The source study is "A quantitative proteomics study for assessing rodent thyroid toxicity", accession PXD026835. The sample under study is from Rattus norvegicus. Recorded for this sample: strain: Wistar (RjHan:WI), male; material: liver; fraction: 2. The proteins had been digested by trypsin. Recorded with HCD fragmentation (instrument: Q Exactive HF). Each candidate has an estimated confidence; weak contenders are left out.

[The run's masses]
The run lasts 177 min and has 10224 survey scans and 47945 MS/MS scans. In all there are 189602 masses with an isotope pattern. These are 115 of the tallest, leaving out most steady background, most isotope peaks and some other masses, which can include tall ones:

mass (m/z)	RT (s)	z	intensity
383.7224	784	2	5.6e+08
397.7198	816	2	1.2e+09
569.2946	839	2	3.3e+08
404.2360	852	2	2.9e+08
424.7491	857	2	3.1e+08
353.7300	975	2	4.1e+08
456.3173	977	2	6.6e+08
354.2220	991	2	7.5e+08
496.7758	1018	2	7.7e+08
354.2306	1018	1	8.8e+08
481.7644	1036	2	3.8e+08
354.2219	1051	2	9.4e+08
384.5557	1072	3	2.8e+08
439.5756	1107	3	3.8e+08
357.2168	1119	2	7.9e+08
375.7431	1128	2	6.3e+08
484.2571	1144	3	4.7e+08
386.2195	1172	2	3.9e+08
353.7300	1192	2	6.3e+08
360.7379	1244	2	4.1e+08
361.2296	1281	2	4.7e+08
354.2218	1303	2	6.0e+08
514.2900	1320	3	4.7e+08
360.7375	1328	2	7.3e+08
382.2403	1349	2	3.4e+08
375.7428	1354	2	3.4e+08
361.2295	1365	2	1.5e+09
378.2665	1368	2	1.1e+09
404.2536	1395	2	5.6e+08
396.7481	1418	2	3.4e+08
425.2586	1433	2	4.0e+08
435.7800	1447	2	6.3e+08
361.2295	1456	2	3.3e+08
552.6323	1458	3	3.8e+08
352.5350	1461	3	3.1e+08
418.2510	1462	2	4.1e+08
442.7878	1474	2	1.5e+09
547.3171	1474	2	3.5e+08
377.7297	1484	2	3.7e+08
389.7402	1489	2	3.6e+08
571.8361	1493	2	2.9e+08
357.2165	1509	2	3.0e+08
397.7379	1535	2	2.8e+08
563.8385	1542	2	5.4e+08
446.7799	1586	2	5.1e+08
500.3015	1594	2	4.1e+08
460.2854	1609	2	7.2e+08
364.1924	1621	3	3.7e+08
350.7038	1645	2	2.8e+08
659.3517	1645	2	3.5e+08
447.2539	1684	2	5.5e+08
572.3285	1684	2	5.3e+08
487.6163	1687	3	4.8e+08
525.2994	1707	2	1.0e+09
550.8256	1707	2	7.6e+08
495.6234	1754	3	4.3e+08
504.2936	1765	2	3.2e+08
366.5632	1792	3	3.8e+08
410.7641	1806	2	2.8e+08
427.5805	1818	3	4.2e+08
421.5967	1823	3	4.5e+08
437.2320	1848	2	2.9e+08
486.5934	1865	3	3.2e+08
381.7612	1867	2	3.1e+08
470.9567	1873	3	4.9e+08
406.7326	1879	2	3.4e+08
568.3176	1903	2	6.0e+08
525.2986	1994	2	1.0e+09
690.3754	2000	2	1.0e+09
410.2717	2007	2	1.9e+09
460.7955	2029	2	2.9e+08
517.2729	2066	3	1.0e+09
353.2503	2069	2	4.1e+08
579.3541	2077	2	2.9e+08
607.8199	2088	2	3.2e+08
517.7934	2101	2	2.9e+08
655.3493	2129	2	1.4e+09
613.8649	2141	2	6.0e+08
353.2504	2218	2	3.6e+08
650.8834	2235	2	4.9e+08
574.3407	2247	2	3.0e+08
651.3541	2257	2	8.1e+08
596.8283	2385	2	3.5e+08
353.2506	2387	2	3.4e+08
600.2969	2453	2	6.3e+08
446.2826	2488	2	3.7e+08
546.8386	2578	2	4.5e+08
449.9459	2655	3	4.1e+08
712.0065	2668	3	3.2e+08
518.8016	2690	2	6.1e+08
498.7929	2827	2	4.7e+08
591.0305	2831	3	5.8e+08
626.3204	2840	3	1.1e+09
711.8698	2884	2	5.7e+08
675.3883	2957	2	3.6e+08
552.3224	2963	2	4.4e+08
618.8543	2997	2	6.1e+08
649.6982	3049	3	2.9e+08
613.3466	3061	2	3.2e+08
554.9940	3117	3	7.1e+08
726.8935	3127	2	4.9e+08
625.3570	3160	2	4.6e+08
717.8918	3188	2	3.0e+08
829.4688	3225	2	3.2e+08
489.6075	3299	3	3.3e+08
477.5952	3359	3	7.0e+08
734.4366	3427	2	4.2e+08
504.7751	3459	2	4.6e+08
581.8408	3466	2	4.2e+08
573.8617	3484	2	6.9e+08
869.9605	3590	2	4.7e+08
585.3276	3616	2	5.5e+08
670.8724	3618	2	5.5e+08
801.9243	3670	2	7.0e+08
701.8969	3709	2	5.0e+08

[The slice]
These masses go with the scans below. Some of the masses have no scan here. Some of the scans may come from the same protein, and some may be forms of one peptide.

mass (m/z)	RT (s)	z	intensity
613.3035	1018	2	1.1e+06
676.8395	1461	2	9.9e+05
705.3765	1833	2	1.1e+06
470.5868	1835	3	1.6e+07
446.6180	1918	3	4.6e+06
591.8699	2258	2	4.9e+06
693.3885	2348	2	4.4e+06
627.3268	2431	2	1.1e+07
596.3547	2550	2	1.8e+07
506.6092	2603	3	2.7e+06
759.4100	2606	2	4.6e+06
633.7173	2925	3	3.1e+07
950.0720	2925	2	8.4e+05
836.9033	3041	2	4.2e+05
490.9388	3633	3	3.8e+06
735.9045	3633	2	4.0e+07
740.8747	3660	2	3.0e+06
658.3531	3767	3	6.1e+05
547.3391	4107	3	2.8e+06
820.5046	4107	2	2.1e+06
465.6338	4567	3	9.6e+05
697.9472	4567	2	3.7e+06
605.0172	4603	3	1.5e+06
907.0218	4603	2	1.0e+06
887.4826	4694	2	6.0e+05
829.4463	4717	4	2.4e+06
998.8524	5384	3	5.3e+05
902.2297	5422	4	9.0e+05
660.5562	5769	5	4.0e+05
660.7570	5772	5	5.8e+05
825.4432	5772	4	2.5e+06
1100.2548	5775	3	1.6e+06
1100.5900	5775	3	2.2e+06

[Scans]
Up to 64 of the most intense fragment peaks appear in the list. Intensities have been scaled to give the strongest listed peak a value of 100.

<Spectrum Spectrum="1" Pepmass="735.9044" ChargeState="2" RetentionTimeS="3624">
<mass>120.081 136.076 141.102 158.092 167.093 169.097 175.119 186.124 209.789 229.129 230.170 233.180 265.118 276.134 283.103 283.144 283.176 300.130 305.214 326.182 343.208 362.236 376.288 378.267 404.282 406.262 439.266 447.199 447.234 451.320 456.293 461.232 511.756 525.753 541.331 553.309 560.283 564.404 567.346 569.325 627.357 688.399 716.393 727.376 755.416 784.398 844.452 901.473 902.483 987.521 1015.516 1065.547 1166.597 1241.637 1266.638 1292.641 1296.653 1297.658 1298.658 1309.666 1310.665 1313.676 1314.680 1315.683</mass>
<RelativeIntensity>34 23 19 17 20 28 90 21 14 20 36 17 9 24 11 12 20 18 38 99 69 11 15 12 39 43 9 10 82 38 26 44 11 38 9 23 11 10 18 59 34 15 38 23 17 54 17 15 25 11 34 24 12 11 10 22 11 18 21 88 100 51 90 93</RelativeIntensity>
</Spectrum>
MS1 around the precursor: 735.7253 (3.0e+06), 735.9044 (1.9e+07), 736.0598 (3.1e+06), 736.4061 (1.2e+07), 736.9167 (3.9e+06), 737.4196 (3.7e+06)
Annotated peaks:
y1 175.12
y3 343.21
y4 456.29
y6 627.36
y7 755.42
y8 902.48
y9 1065.55
b1 406.26
b2 569.33
b3 716.39
b4 844.45
b5 901.47
b6 1015.52
y1-17 158.09
y2-17 229.13
y3-17 326.18
y4-17 439.27
y5-17 553.31
a1 378.27
a2 541.33
a3 688.40
a6 987.52
QGN internal 300.13
FQGN internal 447.20
Imm-F 120.08
Imm-Y 136.08
cleaved tag 305.21
Candidate: [+304.2071]-TYFQGNLPAR [99%]
From: 2-iminobutanoate/2-iminopropanoate deaminase (Rida, P52759)

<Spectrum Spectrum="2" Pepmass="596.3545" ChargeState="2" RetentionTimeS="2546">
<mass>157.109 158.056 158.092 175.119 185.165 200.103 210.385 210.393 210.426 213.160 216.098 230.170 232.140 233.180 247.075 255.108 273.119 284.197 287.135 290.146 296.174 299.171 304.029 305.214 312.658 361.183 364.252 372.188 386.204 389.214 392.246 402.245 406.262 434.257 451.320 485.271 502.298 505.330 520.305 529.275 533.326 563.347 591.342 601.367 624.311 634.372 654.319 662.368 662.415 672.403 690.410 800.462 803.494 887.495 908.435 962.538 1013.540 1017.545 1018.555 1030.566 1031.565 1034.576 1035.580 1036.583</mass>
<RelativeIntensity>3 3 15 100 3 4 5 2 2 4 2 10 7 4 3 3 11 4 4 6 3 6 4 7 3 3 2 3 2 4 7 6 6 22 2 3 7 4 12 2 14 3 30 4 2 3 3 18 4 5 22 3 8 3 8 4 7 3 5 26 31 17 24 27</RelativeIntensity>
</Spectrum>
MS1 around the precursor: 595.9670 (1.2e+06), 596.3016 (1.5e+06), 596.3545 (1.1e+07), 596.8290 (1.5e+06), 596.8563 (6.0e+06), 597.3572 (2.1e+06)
Annotated peaks:
y1 175.12
y2 290.15
y3 389.21
y4 502.30
y5 601.37
y6 672.40
y7 800.46
b1 392.25
b2 520.31
b3 591.34
b4 690.41
b5 803.49
y1-18 157.11
y1-17 158.09
y2-17 273.12
y3-17 372.19
y4-17 485.27
a1 364.25
a3 563.35
a4 662.42
VL-28 internal 185.17
QA internal 200.10
VL internal 213.16
AVL internal 284.20
QAV internal 299.17
cleaved tag 305.21
Candidate: [+304.2071]-SQAVLVDR [99%]
From: 2-iminobutanoate/2-iminopropanoate deaminase (Rida, P52759)

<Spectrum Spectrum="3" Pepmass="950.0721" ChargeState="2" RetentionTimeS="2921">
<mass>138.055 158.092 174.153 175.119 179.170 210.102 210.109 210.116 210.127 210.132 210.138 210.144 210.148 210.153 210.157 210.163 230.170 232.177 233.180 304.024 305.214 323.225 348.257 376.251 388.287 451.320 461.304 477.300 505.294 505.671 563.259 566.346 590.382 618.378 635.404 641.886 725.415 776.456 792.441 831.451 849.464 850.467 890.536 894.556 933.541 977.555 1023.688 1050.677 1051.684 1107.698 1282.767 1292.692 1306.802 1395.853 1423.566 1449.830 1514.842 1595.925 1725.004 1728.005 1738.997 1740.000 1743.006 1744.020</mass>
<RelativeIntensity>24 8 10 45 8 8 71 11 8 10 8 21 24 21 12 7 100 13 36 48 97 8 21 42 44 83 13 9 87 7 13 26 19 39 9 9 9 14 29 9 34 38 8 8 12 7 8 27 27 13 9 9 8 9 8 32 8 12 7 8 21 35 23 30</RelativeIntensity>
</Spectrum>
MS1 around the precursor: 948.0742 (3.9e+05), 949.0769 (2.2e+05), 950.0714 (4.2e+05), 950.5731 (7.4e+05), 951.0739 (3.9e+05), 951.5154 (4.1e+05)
Annotated peaks:
y1 451.32
y2 566.35
y4 792.44
y5 849.46
b1 376.25
b2 505.29
b3 618.38
b4 1050.68
b5 1107.70
y5-18 831.45
a1 348.26
a2 477.30
a3 590.38
cleaved tag 305.21
b4 13C 1051.68
Candidate: [+304.2071]-AEIK[+304.2071]GPEDK[+304.2071] [99%]
From: ATP synthase F(1) complex subunit gamma, mitochondrial (Atp5f1c, P35435)

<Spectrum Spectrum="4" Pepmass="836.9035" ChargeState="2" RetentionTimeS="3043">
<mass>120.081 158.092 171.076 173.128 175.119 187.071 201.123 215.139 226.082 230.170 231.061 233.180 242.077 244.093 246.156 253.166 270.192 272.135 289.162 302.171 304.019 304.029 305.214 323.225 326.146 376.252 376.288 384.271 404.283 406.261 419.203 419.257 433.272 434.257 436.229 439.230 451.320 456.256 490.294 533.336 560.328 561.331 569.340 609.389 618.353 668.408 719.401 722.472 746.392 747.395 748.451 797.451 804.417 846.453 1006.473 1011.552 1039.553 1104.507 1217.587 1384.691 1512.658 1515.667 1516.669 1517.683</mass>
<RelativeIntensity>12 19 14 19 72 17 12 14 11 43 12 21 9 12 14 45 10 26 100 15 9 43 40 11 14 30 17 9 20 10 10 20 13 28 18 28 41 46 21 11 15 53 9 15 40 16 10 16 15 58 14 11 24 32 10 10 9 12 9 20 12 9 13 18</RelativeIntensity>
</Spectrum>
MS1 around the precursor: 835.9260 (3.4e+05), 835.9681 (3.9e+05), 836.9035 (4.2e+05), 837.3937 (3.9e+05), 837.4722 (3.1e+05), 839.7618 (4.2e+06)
Annotated peaks:
y1 175.12
y3 436.23
b1 419.26
y1-17 158.09
y3-17 419.20
Imm-F 120.08
cleaved tag 305.21
Candidate: [+304.2071]-NQSSWGSGENFR [85%]
From: Lamin B2 (Lmnb2, A0ABK0L756)

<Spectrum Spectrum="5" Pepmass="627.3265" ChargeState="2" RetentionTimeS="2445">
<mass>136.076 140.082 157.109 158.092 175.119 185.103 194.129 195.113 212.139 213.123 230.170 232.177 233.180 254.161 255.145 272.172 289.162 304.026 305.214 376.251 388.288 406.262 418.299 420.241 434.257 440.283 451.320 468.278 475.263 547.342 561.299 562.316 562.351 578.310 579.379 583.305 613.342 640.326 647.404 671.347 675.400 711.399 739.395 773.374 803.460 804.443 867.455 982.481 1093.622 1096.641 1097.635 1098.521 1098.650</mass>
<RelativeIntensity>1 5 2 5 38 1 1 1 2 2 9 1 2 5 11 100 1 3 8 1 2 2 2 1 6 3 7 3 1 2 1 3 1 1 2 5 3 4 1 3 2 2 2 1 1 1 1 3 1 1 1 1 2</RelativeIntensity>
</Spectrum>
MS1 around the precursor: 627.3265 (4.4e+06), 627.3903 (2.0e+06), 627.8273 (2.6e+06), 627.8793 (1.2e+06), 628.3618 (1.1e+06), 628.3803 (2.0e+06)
Annotated peaks:
y1 175.12
y2 272.17
y6 671.35
b1 468.28
b2 583.31
b3 640.33
b4 739.40
b5 867.46
b6 982.48
y1-18 157.11
y1-17 158.09
y2-18 254.16
y2-17 255.15
a1 440.28
a4 711.40
Imm-Y 136.08
cleaved tag 305.21
Candidate: [+304.2071]-YDGVQDPR [99%]
From: Membrane-associated progesterone receptor component 1 (Pgrmc1, P70580)

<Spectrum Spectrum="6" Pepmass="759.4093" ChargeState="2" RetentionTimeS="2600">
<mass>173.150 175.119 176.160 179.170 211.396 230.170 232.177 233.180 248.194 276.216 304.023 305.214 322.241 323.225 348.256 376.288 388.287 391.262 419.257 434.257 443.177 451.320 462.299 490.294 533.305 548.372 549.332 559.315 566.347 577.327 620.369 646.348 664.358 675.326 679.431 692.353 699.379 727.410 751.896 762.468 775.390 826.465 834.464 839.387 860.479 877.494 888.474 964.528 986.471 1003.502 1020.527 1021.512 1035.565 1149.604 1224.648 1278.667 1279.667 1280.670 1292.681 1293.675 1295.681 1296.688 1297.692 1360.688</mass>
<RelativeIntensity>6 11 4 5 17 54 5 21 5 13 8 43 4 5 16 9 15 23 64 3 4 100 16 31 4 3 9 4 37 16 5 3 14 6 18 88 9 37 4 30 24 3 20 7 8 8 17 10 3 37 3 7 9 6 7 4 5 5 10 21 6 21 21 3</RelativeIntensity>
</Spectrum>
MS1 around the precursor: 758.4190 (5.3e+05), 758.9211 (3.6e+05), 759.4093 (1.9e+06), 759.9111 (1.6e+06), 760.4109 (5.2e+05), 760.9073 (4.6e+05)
Annotated peaks:
y1 451.32
y2 566.35
y3 679.43
y4 826.47
b1 419.26
b2 490.29
b3 577.33
b4 692.35
b5 839.39
y4-64 762.47
y5-64 877.49
y6-64 964.53
y7-64 1035.57
b3-18 559.32
b4-17 675.33
b5-64 775.39
b6-64 888.47
b7-64 1003.50
a1 391.26
a2 462.30
a3 549.33
a4 664.36
precursor-64^2+ 727.41
cleaved tag 305.21
Candidate: [+304.2071]-NASDM[+15.9949]IDK[+304.2071] [99%]
From: ATP synthase F(1) complex subunit gamma, mitochondrial (Atp5f1c, P35435)

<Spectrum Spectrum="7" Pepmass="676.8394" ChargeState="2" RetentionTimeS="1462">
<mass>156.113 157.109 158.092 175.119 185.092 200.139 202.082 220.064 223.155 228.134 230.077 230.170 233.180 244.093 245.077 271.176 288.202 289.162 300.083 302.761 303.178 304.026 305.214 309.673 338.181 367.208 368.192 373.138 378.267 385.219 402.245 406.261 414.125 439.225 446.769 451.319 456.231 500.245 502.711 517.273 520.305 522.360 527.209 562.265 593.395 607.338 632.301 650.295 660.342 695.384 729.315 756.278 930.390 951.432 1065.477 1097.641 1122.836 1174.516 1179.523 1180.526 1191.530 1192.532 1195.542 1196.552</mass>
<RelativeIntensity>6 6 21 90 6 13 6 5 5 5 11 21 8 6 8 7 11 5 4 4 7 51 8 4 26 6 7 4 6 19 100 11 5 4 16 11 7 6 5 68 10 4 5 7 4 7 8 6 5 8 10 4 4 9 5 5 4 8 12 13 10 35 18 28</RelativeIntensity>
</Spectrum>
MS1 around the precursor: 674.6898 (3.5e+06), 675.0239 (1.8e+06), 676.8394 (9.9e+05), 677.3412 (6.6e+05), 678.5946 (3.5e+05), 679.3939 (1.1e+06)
Annotated peaks:
y1 175.12
y2 288.20
y3 402.25
y4 517.27
y5 632.30
b1 406.26
b2 520.31
b3 607.34
b6 951.43
b7 1065.48
y1-18 157.11
y1-17 158.09
y2-17 271.18
y3-17 385.22
y4-17 500.25
y6-17 729.32
y8-17 930.39
a1 378.27
NI-28 internal 200.14
NS internal 202.08
NI internal 228.13
ND internal 230.08
cleaved tag 305.21
Candidate: [+304.2071]-TNSNDDNIR [99%]
From: THO complex subunit 5 homolog (Thoc5, Q68FX7)

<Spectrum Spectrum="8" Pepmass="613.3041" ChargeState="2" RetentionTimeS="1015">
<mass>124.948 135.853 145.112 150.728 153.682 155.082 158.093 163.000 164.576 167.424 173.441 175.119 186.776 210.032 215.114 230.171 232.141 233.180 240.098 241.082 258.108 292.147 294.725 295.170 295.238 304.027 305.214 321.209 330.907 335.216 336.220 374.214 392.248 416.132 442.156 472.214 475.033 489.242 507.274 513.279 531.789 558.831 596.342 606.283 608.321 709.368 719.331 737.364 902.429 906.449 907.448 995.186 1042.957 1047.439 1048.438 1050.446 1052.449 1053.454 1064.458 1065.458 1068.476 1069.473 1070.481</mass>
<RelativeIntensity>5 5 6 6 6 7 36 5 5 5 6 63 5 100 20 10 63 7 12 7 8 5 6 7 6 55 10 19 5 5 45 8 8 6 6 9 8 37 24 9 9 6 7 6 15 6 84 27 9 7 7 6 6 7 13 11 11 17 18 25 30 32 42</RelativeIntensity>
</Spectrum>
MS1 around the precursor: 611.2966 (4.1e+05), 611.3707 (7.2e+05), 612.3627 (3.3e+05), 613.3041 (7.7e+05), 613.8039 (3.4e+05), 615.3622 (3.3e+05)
Annotated peaks:
y1 175.12
y2 232.14
y4 489.24
y6 719.33
b1 392.25
b2 507.27
b3 608.32
b4 737.36
y1-17 158.09
y2-17 215.11
y4-17 472.21
a4 709.37
cleaved tag 305.21
Candidate: [+304.2071]-SDTEQEGR [99%]
From: THO complex subunit 5 homolog (Thoc5, Q68FX7)

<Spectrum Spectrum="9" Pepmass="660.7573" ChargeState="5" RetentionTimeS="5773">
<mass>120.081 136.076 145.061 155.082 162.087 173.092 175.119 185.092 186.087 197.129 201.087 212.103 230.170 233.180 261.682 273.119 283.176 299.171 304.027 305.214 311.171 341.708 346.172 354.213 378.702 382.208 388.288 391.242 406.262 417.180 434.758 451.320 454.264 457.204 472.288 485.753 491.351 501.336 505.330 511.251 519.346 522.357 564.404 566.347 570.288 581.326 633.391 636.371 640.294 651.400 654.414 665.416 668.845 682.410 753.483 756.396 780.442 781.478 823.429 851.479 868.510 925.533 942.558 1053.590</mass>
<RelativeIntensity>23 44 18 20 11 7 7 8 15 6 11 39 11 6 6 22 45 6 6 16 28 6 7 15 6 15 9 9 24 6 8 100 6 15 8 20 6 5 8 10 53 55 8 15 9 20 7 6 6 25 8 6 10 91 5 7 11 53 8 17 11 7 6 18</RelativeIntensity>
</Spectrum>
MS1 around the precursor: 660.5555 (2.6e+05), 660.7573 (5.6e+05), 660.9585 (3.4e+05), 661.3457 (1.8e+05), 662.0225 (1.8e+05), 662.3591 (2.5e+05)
Annotated peaks:
y1 451.32
y2 522.36
y2^2+ 261.68
y3 651.40
y4 780.44
y5 851.48
y9^2+ 581.33
b1 406.26
b2 519.35
b3 682.41
b4 781.48
b5 868.51
b6 925.53
b7 1053.59
y2-17 505.33
y3-18 633.39
y4-17^2+ 382.21
b2-18 501.34
a2 491.35
a3 654.41
a4 753.48
SG internal 145.06
PG internal 155.08
AE-28 internal 173.09
PS internal 185.09
GQ internal 186.09
VP internal 197.13
AE internal 201.09
PGG internal 212.10
SGQ internal 273.12
GQI internal 299.17
VPGG internal 311.17
IGMD internal 417.18
PSSGQ internal 457.20
PGGVAE internal 511.25
PSSGQL internal 570.29
Imm-Y 136.08
cleaved tag 305.21
Candidate: [+304.2071]-TIYVSGQIGMDPSSGQLVPGGVAEEAK[+304.2071] with an M+1 precursor [99%]
From: 2-iminobutanoate/2-iminopropanoate deaminase (Rida, P52759)

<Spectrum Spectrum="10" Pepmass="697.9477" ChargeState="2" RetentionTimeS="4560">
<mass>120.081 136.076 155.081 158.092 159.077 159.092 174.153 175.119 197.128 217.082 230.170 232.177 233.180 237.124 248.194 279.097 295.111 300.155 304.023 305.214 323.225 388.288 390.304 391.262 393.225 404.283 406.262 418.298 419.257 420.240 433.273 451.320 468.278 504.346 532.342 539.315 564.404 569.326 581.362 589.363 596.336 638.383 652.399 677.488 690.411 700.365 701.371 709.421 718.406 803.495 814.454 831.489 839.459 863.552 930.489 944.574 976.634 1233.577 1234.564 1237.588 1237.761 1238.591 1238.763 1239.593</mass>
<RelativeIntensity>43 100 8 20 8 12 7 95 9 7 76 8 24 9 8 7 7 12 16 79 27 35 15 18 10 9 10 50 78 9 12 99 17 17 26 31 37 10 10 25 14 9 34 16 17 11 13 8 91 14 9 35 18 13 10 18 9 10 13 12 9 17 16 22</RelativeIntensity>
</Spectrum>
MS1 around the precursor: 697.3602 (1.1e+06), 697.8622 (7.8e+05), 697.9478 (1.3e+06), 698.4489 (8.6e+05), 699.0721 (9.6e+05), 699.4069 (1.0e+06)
Annotated peaks:
y1 451.32
y2 564.40
y3 677.49
y5 863.55
y6 976.63
b1 419.26
b2 532.34
b3 589.36
b4 718.41
b5 831.49
b6 944.57
a1 391.26
a2 504.35
a4 690.41
a5 803.50
LGE internal 300.16
cleaved tag 305.21
Candidate: [+304.2071]-NLGEILK[+304.2071] [99%]
From: 2-iminobutanoate/2-iminopropanoate deaminase (Rida, P52759)

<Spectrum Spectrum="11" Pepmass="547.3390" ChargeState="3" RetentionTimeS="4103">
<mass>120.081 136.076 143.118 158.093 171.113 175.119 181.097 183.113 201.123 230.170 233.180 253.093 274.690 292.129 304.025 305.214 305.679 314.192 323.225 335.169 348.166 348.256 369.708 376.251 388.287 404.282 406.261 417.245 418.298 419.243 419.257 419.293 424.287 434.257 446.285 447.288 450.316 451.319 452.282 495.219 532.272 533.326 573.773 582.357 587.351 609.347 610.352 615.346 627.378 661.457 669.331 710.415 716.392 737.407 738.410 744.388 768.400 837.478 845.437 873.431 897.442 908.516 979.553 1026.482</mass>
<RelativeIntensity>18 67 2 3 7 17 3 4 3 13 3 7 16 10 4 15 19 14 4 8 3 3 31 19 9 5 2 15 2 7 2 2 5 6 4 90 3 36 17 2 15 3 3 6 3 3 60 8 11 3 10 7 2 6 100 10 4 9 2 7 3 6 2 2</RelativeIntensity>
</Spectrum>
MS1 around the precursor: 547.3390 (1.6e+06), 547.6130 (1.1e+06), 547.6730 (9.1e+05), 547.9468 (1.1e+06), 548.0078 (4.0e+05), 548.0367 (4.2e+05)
Annotated peaks:
y1 451.32
y2^2+ 274.69
y3 661.46
b1 376.25
b2 447.29
b3 610.35
b4 738.41
b5 837.48
b6 908.52
b7 979.55
a1 348.26
a2 419.29
a3 582.36
a4 710.42
VA-28 internal 143.12
VA internal 171.11
YQ internal 292.13
Imm-Y 136.08
cleaved tag 305.21
Candidate: [+304.2071]-AAYQVAALPK[+304.2071] [99%]
From: 2-iminobutanoate/2-iminopropanoate deaminase (Rida, P52759)

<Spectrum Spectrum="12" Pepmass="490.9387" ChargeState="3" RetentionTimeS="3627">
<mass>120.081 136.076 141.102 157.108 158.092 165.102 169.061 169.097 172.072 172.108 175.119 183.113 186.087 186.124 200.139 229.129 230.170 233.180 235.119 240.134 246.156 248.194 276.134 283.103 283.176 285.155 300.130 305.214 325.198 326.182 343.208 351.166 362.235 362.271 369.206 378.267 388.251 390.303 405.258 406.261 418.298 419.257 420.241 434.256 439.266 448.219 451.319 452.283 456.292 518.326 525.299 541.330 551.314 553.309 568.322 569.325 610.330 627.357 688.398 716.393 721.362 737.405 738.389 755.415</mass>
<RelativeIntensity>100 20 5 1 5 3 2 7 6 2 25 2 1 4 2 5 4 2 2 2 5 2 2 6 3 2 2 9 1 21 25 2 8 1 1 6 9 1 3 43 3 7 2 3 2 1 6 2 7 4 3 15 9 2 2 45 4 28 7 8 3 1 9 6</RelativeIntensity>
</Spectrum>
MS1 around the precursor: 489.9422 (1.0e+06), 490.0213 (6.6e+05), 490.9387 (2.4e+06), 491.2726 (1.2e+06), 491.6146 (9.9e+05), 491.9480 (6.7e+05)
Same neutral mass as scan 1, in a different charge state and at about the same time. Shared peaks include scan 1's b1, b2, b3, y1, y3, y4, y6 and y7.
Annotated peaks:
y1 175.12
y2 246.16
y3 343.21
y3^2+ 172.11
y4 456.29
y6 627.36
y7 755.42
b1 406.26
b2 569.33
b3 716.39
y1-18 157.11
y1-17 158.09
y2-17 229.13
y3-18 325.20
y3-17 326.18
y4-17 439.27
y5-17 553.31
y6-17 610.33
y7-17 738.39
b2-18 551.31
a1 378.27
a2 541.33
a3 688.40
PA-28 internal 141.10
PA internal 169.10
GN internal 172.07
QG internal 186.09
FQ internal 276.13
GNL internal 285.16
QGN internal 300.13
Imm-F 120.08
Imm-Y 136.08
cleaved tag 305.21
Candidate: [+304.2071]-TYFQGNLPAR [99%]
From: 2-iminobutanoate/2-iminopropanoate deaminase (Rida, P52759)

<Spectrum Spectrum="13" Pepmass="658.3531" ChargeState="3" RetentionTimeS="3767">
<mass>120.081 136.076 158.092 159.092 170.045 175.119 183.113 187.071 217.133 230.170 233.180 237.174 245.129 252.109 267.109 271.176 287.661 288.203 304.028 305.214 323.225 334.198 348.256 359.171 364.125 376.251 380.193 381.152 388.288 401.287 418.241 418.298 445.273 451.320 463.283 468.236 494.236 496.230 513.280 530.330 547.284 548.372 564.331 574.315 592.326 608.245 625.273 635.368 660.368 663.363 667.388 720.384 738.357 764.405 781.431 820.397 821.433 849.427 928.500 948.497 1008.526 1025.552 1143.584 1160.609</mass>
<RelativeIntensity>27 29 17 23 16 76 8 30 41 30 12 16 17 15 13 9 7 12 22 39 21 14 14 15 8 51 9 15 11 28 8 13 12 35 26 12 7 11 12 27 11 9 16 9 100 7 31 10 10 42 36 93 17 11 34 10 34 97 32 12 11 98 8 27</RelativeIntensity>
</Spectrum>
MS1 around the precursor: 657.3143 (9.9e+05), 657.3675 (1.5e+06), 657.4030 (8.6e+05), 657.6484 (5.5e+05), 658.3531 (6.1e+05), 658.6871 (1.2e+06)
Annotated peaks:
y1 175.12
y2 288.20
y3 401.29
y4 530.33
y5 667.39
y5^2+ 334.20
y6 781.43
y7 928.50
y8 1025.55
y8^2+ 513.28
b1 376.25
b2 463.28
b3 592.33
b4 663.36
b5 720.38
b6 849.43
b7 948.50
y1-17 158.09
y2-17 271.18
y6-17 764.41
y8-17 1008.53
b2-18 445.27
b3-18 574.32
a1 348.26
a3 564.33
a4 635.37
a6 821.43
GE internal 187.07
PF-28 internal 217.13
PF internal 245.13
NH internal 252.11
HE internal 267.11
PFN internal 359.17
HEI internal 380.19
NHE internal 381.15
NHEI internal 494.24
PFNH internal 496.23
PFNHE internal 625.27
PFNHEI internal 738.36
Imm-F 120.08
cleaved tag 305.21
Candidate: [+304.2071]-ASEAGEVPFNHEILR [99%]
From: COP9 signalosome complex subunit 6 (Cops6, A0ABK0LM17)

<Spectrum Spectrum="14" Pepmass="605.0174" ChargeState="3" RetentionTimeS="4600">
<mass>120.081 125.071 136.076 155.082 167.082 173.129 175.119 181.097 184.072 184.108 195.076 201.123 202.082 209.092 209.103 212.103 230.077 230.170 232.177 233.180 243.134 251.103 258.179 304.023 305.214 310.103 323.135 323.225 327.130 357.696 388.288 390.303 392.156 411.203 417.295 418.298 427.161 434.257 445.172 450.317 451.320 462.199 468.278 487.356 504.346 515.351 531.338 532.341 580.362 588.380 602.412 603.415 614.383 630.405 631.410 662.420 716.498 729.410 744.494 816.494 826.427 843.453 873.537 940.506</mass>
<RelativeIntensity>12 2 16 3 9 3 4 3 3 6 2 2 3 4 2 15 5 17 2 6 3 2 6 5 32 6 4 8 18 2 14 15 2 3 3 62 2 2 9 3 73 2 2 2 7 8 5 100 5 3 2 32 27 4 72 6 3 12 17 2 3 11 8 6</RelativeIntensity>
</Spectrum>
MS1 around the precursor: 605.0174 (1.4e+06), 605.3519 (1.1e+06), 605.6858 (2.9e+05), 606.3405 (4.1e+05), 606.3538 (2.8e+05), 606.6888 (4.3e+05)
Annotated peaks:
y1 451.32
y2 614.38
y3 729.41
y4 843.45
y5 940.51
b1 418.30
b2 532.34
b3 631.41
b4 744.49
b5 873.54
y4-17 826.43
a1 390.30
a2 504.35
a3 603.42
a4 716.50
PN-28 internal 184.11
ND-28 internal 202.08
PN internal 212.10
ND internal 230.08
IE internal 243.13
PND internal 327.13
Imm-Y 136.08
cleaved tag 305.21
Candidate: [+304.2071]-LNVIEPNDYK[+304.2071] [99%]
From: gamma-glutamylcyclotransferase (Ggct, D3ZPV8)

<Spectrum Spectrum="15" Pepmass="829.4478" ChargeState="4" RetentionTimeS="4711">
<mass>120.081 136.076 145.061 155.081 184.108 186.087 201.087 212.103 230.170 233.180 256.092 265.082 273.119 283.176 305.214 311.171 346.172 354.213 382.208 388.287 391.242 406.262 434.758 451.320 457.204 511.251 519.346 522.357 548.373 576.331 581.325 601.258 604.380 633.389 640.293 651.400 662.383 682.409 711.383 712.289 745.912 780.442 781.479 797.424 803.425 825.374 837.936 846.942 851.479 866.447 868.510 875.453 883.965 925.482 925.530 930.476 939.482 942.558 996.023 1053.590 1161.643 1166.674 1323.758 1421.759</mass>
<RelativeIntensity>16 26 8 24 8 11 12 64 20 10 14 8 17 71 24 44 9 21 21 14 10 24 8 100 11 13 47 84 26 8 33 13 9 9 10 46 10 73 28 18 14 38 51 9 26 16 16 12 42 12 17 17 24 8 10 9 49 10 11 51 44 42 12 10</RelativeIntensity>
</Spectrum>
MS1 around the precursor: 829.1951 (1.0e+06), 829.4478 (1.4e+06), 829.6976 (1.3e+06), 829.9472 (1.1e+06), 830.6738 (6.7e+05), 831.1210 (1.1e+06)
Annotated peaks:
y1 451.32
y2 522.36
y3 651.40
y4 780.44
y5 851.48
y9 1161.64
y9^2+ 581.33
b1 406.26
b2 519.35
b3 682.41
b4 781.48
b5 868.51
b6 925.53
b7 1053.59
b8 1166.67
y3-18 633.39
y4-17^2+ 382.21
b11-64 1421.76
SG internal 145.06
PG internal 155.08
GQ internal 186.09
AE internal 201.09
PGG internal 212.10
SGQ internal 273.12
VPGG internal 311.17
PSSGQ internal 457.20
PGGVAE internal 511.25
Imm-Y 136.08
cleaved tag 305.21
Candidate: [+304.2071]-TIYVSGQIGM[+15.9949]DPSSGQLVPGGVAEEAK[+304.2071] [90%]
From: 2-iminobutanoate/2-iminopropanoate deaminase (Rida, P52759)

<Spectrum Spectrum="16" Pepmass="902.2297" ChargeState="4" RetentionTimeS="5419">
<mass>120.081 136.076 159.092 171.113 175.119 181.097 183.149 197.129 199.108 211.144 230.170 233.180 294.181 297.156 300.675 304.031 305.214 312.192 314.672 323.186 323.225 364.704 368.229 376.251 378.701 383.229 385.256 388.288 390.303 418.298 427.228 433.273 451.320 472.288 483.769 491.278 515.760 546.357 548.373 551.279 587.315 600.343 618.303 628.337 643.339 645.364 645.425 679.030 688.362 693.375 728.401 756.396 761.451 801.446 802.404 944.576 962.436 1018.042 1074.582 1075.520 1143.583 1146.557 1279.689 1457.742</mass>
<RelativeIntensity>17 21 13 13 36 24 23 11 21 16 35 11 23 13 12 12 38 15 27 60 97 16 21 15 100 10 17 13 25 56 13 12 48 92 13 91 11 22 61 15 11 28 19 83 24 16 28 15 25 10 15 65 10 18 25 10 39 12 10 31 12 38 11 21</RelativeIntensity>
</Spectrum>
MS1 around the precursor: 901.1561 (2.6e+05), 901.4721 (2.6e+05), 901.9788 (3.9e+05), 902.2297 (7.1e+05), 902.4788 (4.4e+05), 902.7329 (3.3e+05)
Annotated peaks: none
Candidate: no confident match

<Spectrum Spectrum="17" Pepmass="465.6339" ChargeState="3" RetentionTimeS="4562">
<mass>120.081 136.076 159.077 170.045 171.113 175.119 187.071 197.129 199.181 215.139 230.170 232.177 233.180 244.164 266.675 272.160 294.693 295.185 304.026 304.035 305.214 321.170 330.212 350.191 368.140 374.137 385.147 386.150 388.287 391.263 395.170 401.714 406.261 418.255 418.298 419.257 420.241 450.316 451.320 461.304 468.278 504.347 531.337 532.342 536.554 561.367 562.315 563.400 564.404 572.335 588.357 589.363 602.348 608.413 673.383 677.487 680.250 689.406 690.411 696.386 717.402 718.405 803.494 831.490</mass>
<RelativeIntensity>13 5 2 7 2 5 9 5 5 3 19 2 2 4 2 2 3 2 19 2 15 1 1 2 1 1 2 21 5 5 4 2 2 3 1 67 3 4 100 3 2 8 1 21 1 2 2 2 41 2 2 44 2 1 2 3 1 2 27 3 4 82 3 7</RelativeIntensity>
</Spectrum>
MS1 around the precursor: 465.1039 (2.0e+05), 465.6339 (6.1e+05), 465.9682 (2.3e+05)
Same neutral mass as scan 10, in a different charge state and at about the same time. The peaks in common include scan 10's b1, b2, b3, b4, b5, y1, y2 and y3.
Annotated peaks:
y1 451.32
y2 564.40
y3 677.49
b1 419.26
b2 532.34
b3 589.36
b4 718.41
b5 831.49
b3-17 572.34
a1 391.26
a2 504.35
a3 561.37
a4 690.41
a5 803.49
GE-28 internal 159.08
LG internal 171.11
GE internal 187.07
cleaved tag 305.21
Candidate: [+304.2071]-NLGEILK[+304.2071] [99%]
From: 2-iminobutanoate/2-iminopropanoate deaminase (Rida, P52759)

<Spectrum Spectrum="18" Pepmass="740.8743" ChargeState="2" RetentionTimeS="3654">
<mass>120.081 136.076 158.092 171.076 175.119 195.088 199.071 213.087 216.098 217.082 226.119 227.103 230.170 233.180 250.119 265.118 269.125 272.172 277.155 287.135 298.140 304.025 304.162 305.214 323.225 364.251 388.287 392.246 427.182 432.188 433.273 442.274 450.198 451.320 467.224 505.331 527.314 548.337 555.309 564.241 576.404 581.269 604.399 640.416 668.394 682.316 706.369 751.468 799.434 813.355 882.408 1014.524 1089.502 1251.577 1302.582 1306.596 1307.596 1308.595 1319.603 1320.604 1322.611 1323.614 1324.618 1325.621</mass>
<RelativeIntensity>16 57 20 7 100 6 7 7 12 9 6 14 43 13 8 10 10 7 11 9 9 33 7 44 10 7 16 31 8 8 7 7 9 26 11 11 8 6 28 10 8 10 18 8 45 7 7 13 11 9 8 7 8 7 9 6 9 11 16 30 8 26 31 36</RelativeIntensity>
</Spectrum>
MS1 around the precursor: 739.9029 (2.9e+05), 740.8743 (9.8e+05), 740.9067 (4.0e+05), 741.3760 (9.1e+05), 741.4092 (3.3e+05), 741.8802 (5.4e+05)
Annotated peaks:
y1 175.12
y2 304.16
y3 467.22
y4 581.27
y5 682.32
y6 813.36
y8 1089.50
b1 392.25
b2 555.31
b3 668.39
b4 799.43
b6 1014.52
y1-17 158.09
y2-17 287.14
y3-17 450.20
y4-17 564.24
a1 364.25
a2 527.31
Imm-Y 136.08
cleaved tag 305.21
Candidate: [+304.2071]-SYLMTNYER [99%]
From: gamma-glutamylcyclotransferase (Ggct, D3ZPV8)

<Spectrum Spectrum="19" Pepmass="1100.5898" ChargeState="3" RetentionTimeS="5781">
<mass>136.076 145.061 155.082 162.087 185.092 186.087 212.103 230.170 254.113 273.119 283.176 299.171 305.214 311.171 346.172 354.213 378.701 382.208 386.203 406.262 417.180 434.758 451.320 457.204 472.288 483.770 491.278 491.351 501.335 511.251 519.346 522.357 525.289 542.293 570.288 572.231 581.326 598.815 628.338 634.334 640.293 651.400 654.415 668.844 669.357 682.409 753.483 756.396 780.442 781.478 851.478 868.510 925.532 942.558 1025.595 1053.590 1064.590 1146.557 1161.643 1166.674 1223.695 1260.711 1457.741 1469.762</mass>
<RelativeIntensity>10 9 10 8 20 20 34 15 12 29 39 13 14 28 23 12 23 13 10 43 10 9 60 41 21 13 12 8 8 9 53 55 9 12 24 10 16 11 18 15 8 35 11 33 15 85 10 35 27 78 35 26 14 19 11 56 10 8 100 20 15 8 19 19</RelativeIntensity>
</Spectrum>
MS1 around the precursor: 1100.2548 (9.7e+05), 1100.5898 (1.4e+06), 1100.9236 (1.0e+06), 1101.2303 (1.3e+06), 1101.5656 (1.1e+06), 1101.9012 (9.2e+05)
Annotated peaks:
y1 451.32
y2 522.36
y3 651.40
y4 780.44
y5 851.48
y8 1064.59
y9 1161.64
y9^2+ 581.33
y10 1260.71
b1 406.26
b2 519.35
b3 682.41
b4 781.48
b5 868.51
b6 925.53
b7 1053.59
b8 1166.67
b9 1223.70
b11 1469.76
y4-17^2+ 382.21
b2-18 501.34
a2 491.35
a3 654.42
a4 753.48
a7 1025.60
SG internal 145.06
PG internal 155.08
PS internal 185.09
GQ internal 186.09
PGG internal 212.10
SGQ internal 273.12
GQI internal 299.17
VPGG internal 311.17
SGQI internal 386.20
IGMD internal 417.18
PSSGQ internal 457.20
PGGVAE internal 511.25
PSSGQL internal 570.29
Imm-Y 136.08
cleaved tag 305.21
Candidate: [+304.2071]-TIYVSGQIGMDPSSGQLVPGGVAEEAK[+304.2071] with an M+1 precursor [99%]
From: 2-iminobutanoate/2-iminopropanoate deaminase (Rida, P52759)

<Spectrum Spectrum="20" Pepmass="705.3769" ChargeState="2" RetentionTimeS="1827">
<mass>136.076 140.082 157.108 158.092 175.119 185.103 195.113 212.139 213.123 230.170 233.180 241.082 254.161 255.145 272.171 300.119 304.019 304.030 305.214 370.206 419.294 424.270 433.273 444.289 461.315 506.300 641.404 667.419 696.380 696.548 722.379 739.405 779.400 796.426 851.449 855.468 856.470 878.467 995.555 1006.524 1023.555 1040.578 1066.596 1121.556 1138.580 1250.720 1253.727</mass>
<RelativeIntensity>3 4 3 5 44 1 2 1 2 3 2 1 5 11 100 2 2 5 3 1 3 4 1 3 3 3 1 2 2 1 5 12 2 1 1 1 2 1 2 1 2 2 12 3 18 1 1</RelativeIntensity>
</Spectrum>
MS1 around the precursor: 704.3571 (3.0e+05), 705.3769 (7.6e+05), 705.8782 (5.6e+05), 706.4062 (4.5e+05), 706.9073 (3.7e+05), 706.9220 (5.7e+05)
Against scan 5, the neutral mass is about 156.10 Da heavier. Recurring here: that scan's y1 and y2. Moved by the same mass: that scan's b2 to 739.41 (b3 here), b3 to 796.43 (b4 here), b5 to 1023.56 (b6 here), b6 to 1138.58 (b7 here).
Annotated peaks:
y1 175.12
y2 272.17
b1 461.32
b3 739.41
b4 796.43
b6 1023.56
b7 1138.58
y1-18 157.11
y1-17 158.09
y2-18 254.16
y2-17 255.15
b3-17 722.38
b4-17 779.40
b5-17 878.47
b6-17 1006.52
b7-17 1121.56
a6 995.56
Imm-Y 136.08
cleaved tag 305.21
Candidate: [+304.2071]-RYDGVQDPR [99%]
From: Membrane-associated progesterone receptor component 1 (Pgrmc1, P70580)

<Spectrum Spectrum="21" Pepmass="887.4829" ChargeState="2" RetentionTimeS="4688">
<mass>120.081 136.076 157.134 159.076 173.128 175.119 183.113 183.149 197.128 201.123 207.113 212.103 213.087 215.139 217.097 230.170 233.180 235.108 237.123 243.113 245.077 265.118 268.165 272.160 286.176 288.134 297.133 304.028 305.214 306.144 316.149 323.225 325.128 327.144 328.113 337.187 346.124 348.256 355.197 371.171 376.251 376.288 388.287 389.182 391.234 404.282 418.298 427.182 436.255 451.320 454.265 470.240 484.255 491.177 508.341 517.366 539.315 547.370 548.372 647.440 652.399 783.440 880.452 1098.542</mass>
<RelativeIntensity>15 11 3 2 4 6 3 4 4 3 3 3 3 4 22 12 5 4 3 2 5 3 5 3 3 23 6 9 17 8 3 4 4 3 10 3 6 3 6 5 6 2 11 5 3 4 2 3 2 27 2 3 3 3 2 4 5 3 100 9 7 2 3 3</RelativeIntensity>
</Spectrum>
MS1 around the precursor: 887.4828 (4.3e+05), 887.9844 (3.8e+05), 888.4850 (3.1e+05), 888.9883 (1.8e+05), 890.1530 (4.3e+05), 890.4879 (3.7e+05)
Annotated peaks: none
Candidate: none found

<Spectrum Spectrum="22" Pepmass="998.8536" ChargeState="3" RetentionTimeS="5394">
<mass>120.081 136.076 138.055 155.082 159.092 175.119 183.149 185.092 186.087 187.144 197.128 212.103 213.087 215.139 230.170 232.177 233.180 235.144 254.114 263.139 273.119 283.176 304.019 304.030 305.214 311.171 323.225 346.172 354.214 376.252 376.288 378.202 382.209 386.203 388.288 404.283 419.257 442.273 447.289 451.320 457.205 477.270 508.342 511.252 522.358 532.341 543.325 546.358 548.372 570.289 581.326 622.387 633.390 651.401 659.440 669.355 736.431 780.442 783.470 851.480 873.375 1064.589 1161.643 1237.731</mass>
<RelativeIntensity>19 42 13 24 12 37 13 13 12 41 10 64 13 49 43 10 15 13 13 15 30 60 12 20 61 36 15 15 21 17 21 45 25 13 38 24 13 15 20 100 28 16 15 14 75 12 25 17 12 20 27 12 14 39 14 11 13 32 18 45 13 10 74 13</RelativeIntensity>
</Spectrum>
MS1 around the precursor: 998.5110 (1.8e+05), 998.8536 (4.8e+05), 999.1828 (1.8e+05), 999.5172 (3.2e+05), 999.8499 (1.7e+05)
Compared with scan 15, this peptide measures about 320.22 Da lighter. Shared peaks include scan 15's y1, y2, y3, y4, y5, y9 and y9^2+.
Annotated peaks:
y1 451.32
y2 522.36
y3 651.40
y4 780.44
y5 851.48
y8 1064.59
y9 1161.64
y9^2+ 581.33
b2 215.14
b3 378.20
b4 477.27
y3-18 633.39
y4-17^2+ 382.21
b2-18 197.13
a2 187.14
PGG internal 212.10
SGQ internal 273.12
VPGG internal 311.17
SGQI internal 386.20
PSSGQ internal 457.21
PGGVAE internal 511.25
PSSGQL internal 570.29
Imm-Y 136.08
cleaved tag 305.21
Candidate: TIYVSGQIGMDPSSGQLVPGGVAEEAK[+304.2071] [90%]
From: 2-iminobutanoate/2-iminopropanoate deaminase (Rida, P52759)

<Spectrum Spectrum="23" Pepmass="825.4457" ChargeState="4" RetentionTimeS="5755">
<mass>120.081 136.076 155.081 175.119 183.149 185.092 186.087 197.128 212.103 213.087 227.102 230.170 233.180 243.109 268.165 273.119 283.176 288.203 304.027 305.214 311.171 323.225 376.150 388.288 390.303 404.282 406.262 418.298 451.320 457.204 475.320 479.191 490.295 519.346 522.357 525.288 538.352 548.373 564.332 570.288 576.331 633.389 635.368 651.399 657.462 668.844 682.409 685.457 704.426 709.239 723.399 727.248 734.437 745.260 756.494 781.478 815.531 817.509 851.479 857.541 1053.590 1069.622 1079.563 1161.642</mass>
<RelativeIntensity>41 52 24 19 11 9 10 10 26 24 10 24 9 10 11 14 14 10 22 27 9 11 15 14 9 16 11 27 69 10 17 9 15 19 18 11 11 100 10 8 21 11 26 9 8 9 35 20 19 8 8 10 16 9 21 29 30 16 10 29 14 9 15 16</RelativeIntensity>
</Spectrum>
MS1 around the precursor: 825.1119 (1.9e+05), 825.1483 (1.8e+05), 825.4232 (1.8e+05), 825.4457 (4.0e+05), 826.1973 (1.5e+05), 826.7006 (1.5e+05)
Relative to scan 22, the neutral mass is about 304.21 Da heavier. The peaks in common include that scan's y1, y2, y3, y5 and y9. Moved by the same mass: scan 22's b2 to 519.35, b3 to 682.41, b4 to 781.48.
Annotated peaks:
y1 451.32
y2 522.36
y3 651.40
y5 851.48
y9 1161.64
b1 406.26
b2 519.35
b3 682.41
b4 781.48
b7 1053.59
y3-18 633.39
PGG internal 212.10
SGQ internal 273.12
VPGG internal 311.17
PSSGQ internal 457.20
PSSGQL internal 570.29
Imm-Y 136.08
cleaved tag 305.21
Candidate: [+304.2071]-TIYVSGQIGMDPSSGQLVPGGVAEEAK[+304.2071] [90%]
From: 2-iminobutanoate/2-iminopropanoate deaminase (Rida, P52759)

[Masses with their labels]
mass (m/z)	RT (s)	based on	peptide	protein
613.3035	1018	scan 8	[+304.2071]-SDTEQEGR	Thoc5
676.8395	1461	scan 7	[+304.2071]-TNSNDDNIR	Thoc5
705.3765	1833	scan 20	[+304.2071]-RYDGVQDPR	Pgrmc1
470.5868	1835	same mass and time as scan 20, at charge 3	[+304.2071]-RYDGVQDPR	Pgrmc1
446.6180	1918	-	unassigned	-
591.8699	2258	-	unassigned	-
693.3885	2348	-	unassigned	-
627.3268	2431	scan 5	[+304.2071]-YDGVQDPR	Pgrmc1
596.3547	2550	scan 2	[+304.2071]-SQAVLVDR	Rida
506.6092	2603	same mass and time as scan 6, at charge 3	[+304.2071]-NASDM[+15.9949]IDK[+304.2071]	Atp5f1c
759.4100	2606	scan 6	[+304.2071]-NASDM[+15.9949]IDK[+304.2071]	Atp5f1c
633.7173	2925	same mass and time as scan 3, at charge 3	[+304.2071]-AEIK[+304.2071]GPEDK[+304.2071]	Atp5f1c
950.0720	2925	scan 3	[+304.2071]-AEIK[+304.2071]GPEDK[+304.2071]	Atp5f1c
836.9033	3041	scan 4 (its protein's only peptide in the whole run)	[+304.2071]-NQSSWGSGENFR	Lmnb2 (rests on one peptide)
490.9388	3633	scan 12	[+304.2071]-TYFQGNLPAR	Rida
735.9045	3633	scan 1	[+304.2071]-TYFQGNLPAR	Rida
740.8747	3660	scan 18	[+304.2071]-SYLMTNYER	Ggct
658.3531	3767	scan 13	[+304.2071]-ASEAGEVPFNHEILR	Cops6
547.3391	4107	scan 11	[+304.2071]-AAYQVAALPK[+304.2071]	Rida
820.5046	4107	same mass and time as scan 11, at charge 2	[+304.2071]-AAYQVAALPK[+304.2071]	Rida
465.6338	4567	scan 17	[+304.2071]-NLGEILK[+304.2071]	Rida
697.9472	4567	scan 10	[+304.2071]-NLGEILK[+304.2071]	Rida
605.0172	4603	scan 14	[+304.2071]-LNVIEPNDYK[+304.2071]	Ggct
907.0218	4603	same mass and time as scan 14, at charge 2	[+304.2071]-LNVIEPNDYK[+304.2071]	Ggct
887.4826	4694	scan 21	unassigned	-
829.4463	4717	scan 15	[+304.2071]-TIYVSGQIGM[+15.9949]DPSSGQLVPGGVAEEAK[+304.2071]	Rida
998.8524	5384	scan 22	TIYVSGQIGMDPSSGQLVPGGVAEEAK[+304.2071]	Rida
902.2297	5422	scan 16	unassigned	-
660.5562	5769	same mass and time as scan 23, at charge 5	[+304.2071]-TIYVSGQIGMDPSSGQLVPGGVAEEAK[+304.2071]	Rida
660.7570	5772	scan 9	[+304.2071]-TIYVSGQIGMDPSSGQLVPGGVAEEAK[+304.2071] with an M+1 precursor	Rida
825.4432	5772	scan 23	[+304.2071]-TIYVSGQIGMDPSSGQLVPGGVAEEAK[+304.2071]	Rida
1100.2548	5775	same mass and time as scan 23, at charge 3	[+304.2071]-TIYVSGQIGMDPSSGQLVPGGVAEEAK[+304.2071]	Rida
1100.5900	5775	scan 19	[+304.2071]-TIYVSGQIGMDPSSGQLVPGGVAEEAK[+304.2071] with an M+1 precursor	Rida

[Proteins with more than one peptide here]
- Scans 1, 2, 9, 10, 11, 12, 15, 17, 19, 22 and 23: 5 peptides of 2-iminobutanoate/2-iminopropanoate deaminase (Rida, P52759). These scans cover residues 22-56, 61-67 and 98-117 of its 137 residues.
- Scans 3 and 6: 2 peptides of ATP synthase F(1) complex subunit gamma, mitochondrial (Atp5f1c, P35435). These scans cover residues 55-63 and 238-245 of its 273 residues.
- Scans 5 and 20: 2 peptides of Membrane-associated progesterone receptor component 1 (Pgrmc1, P70580). These scans cover residues 80-88 of its 195 residues.
- Scans 7 and 8: 2 peptides of THO complex subunit 5 homolog (Thoc5, Q68FX7). These scans cover residues 28-35 and 590-598 of its 682 residues.
- Scans 14 and 18: 2 peptides of gamma-glutamylcyclotransferase (Ggct, D3ZPV8). These scans cover residues 134-142 and 170-179 of its 198 residues.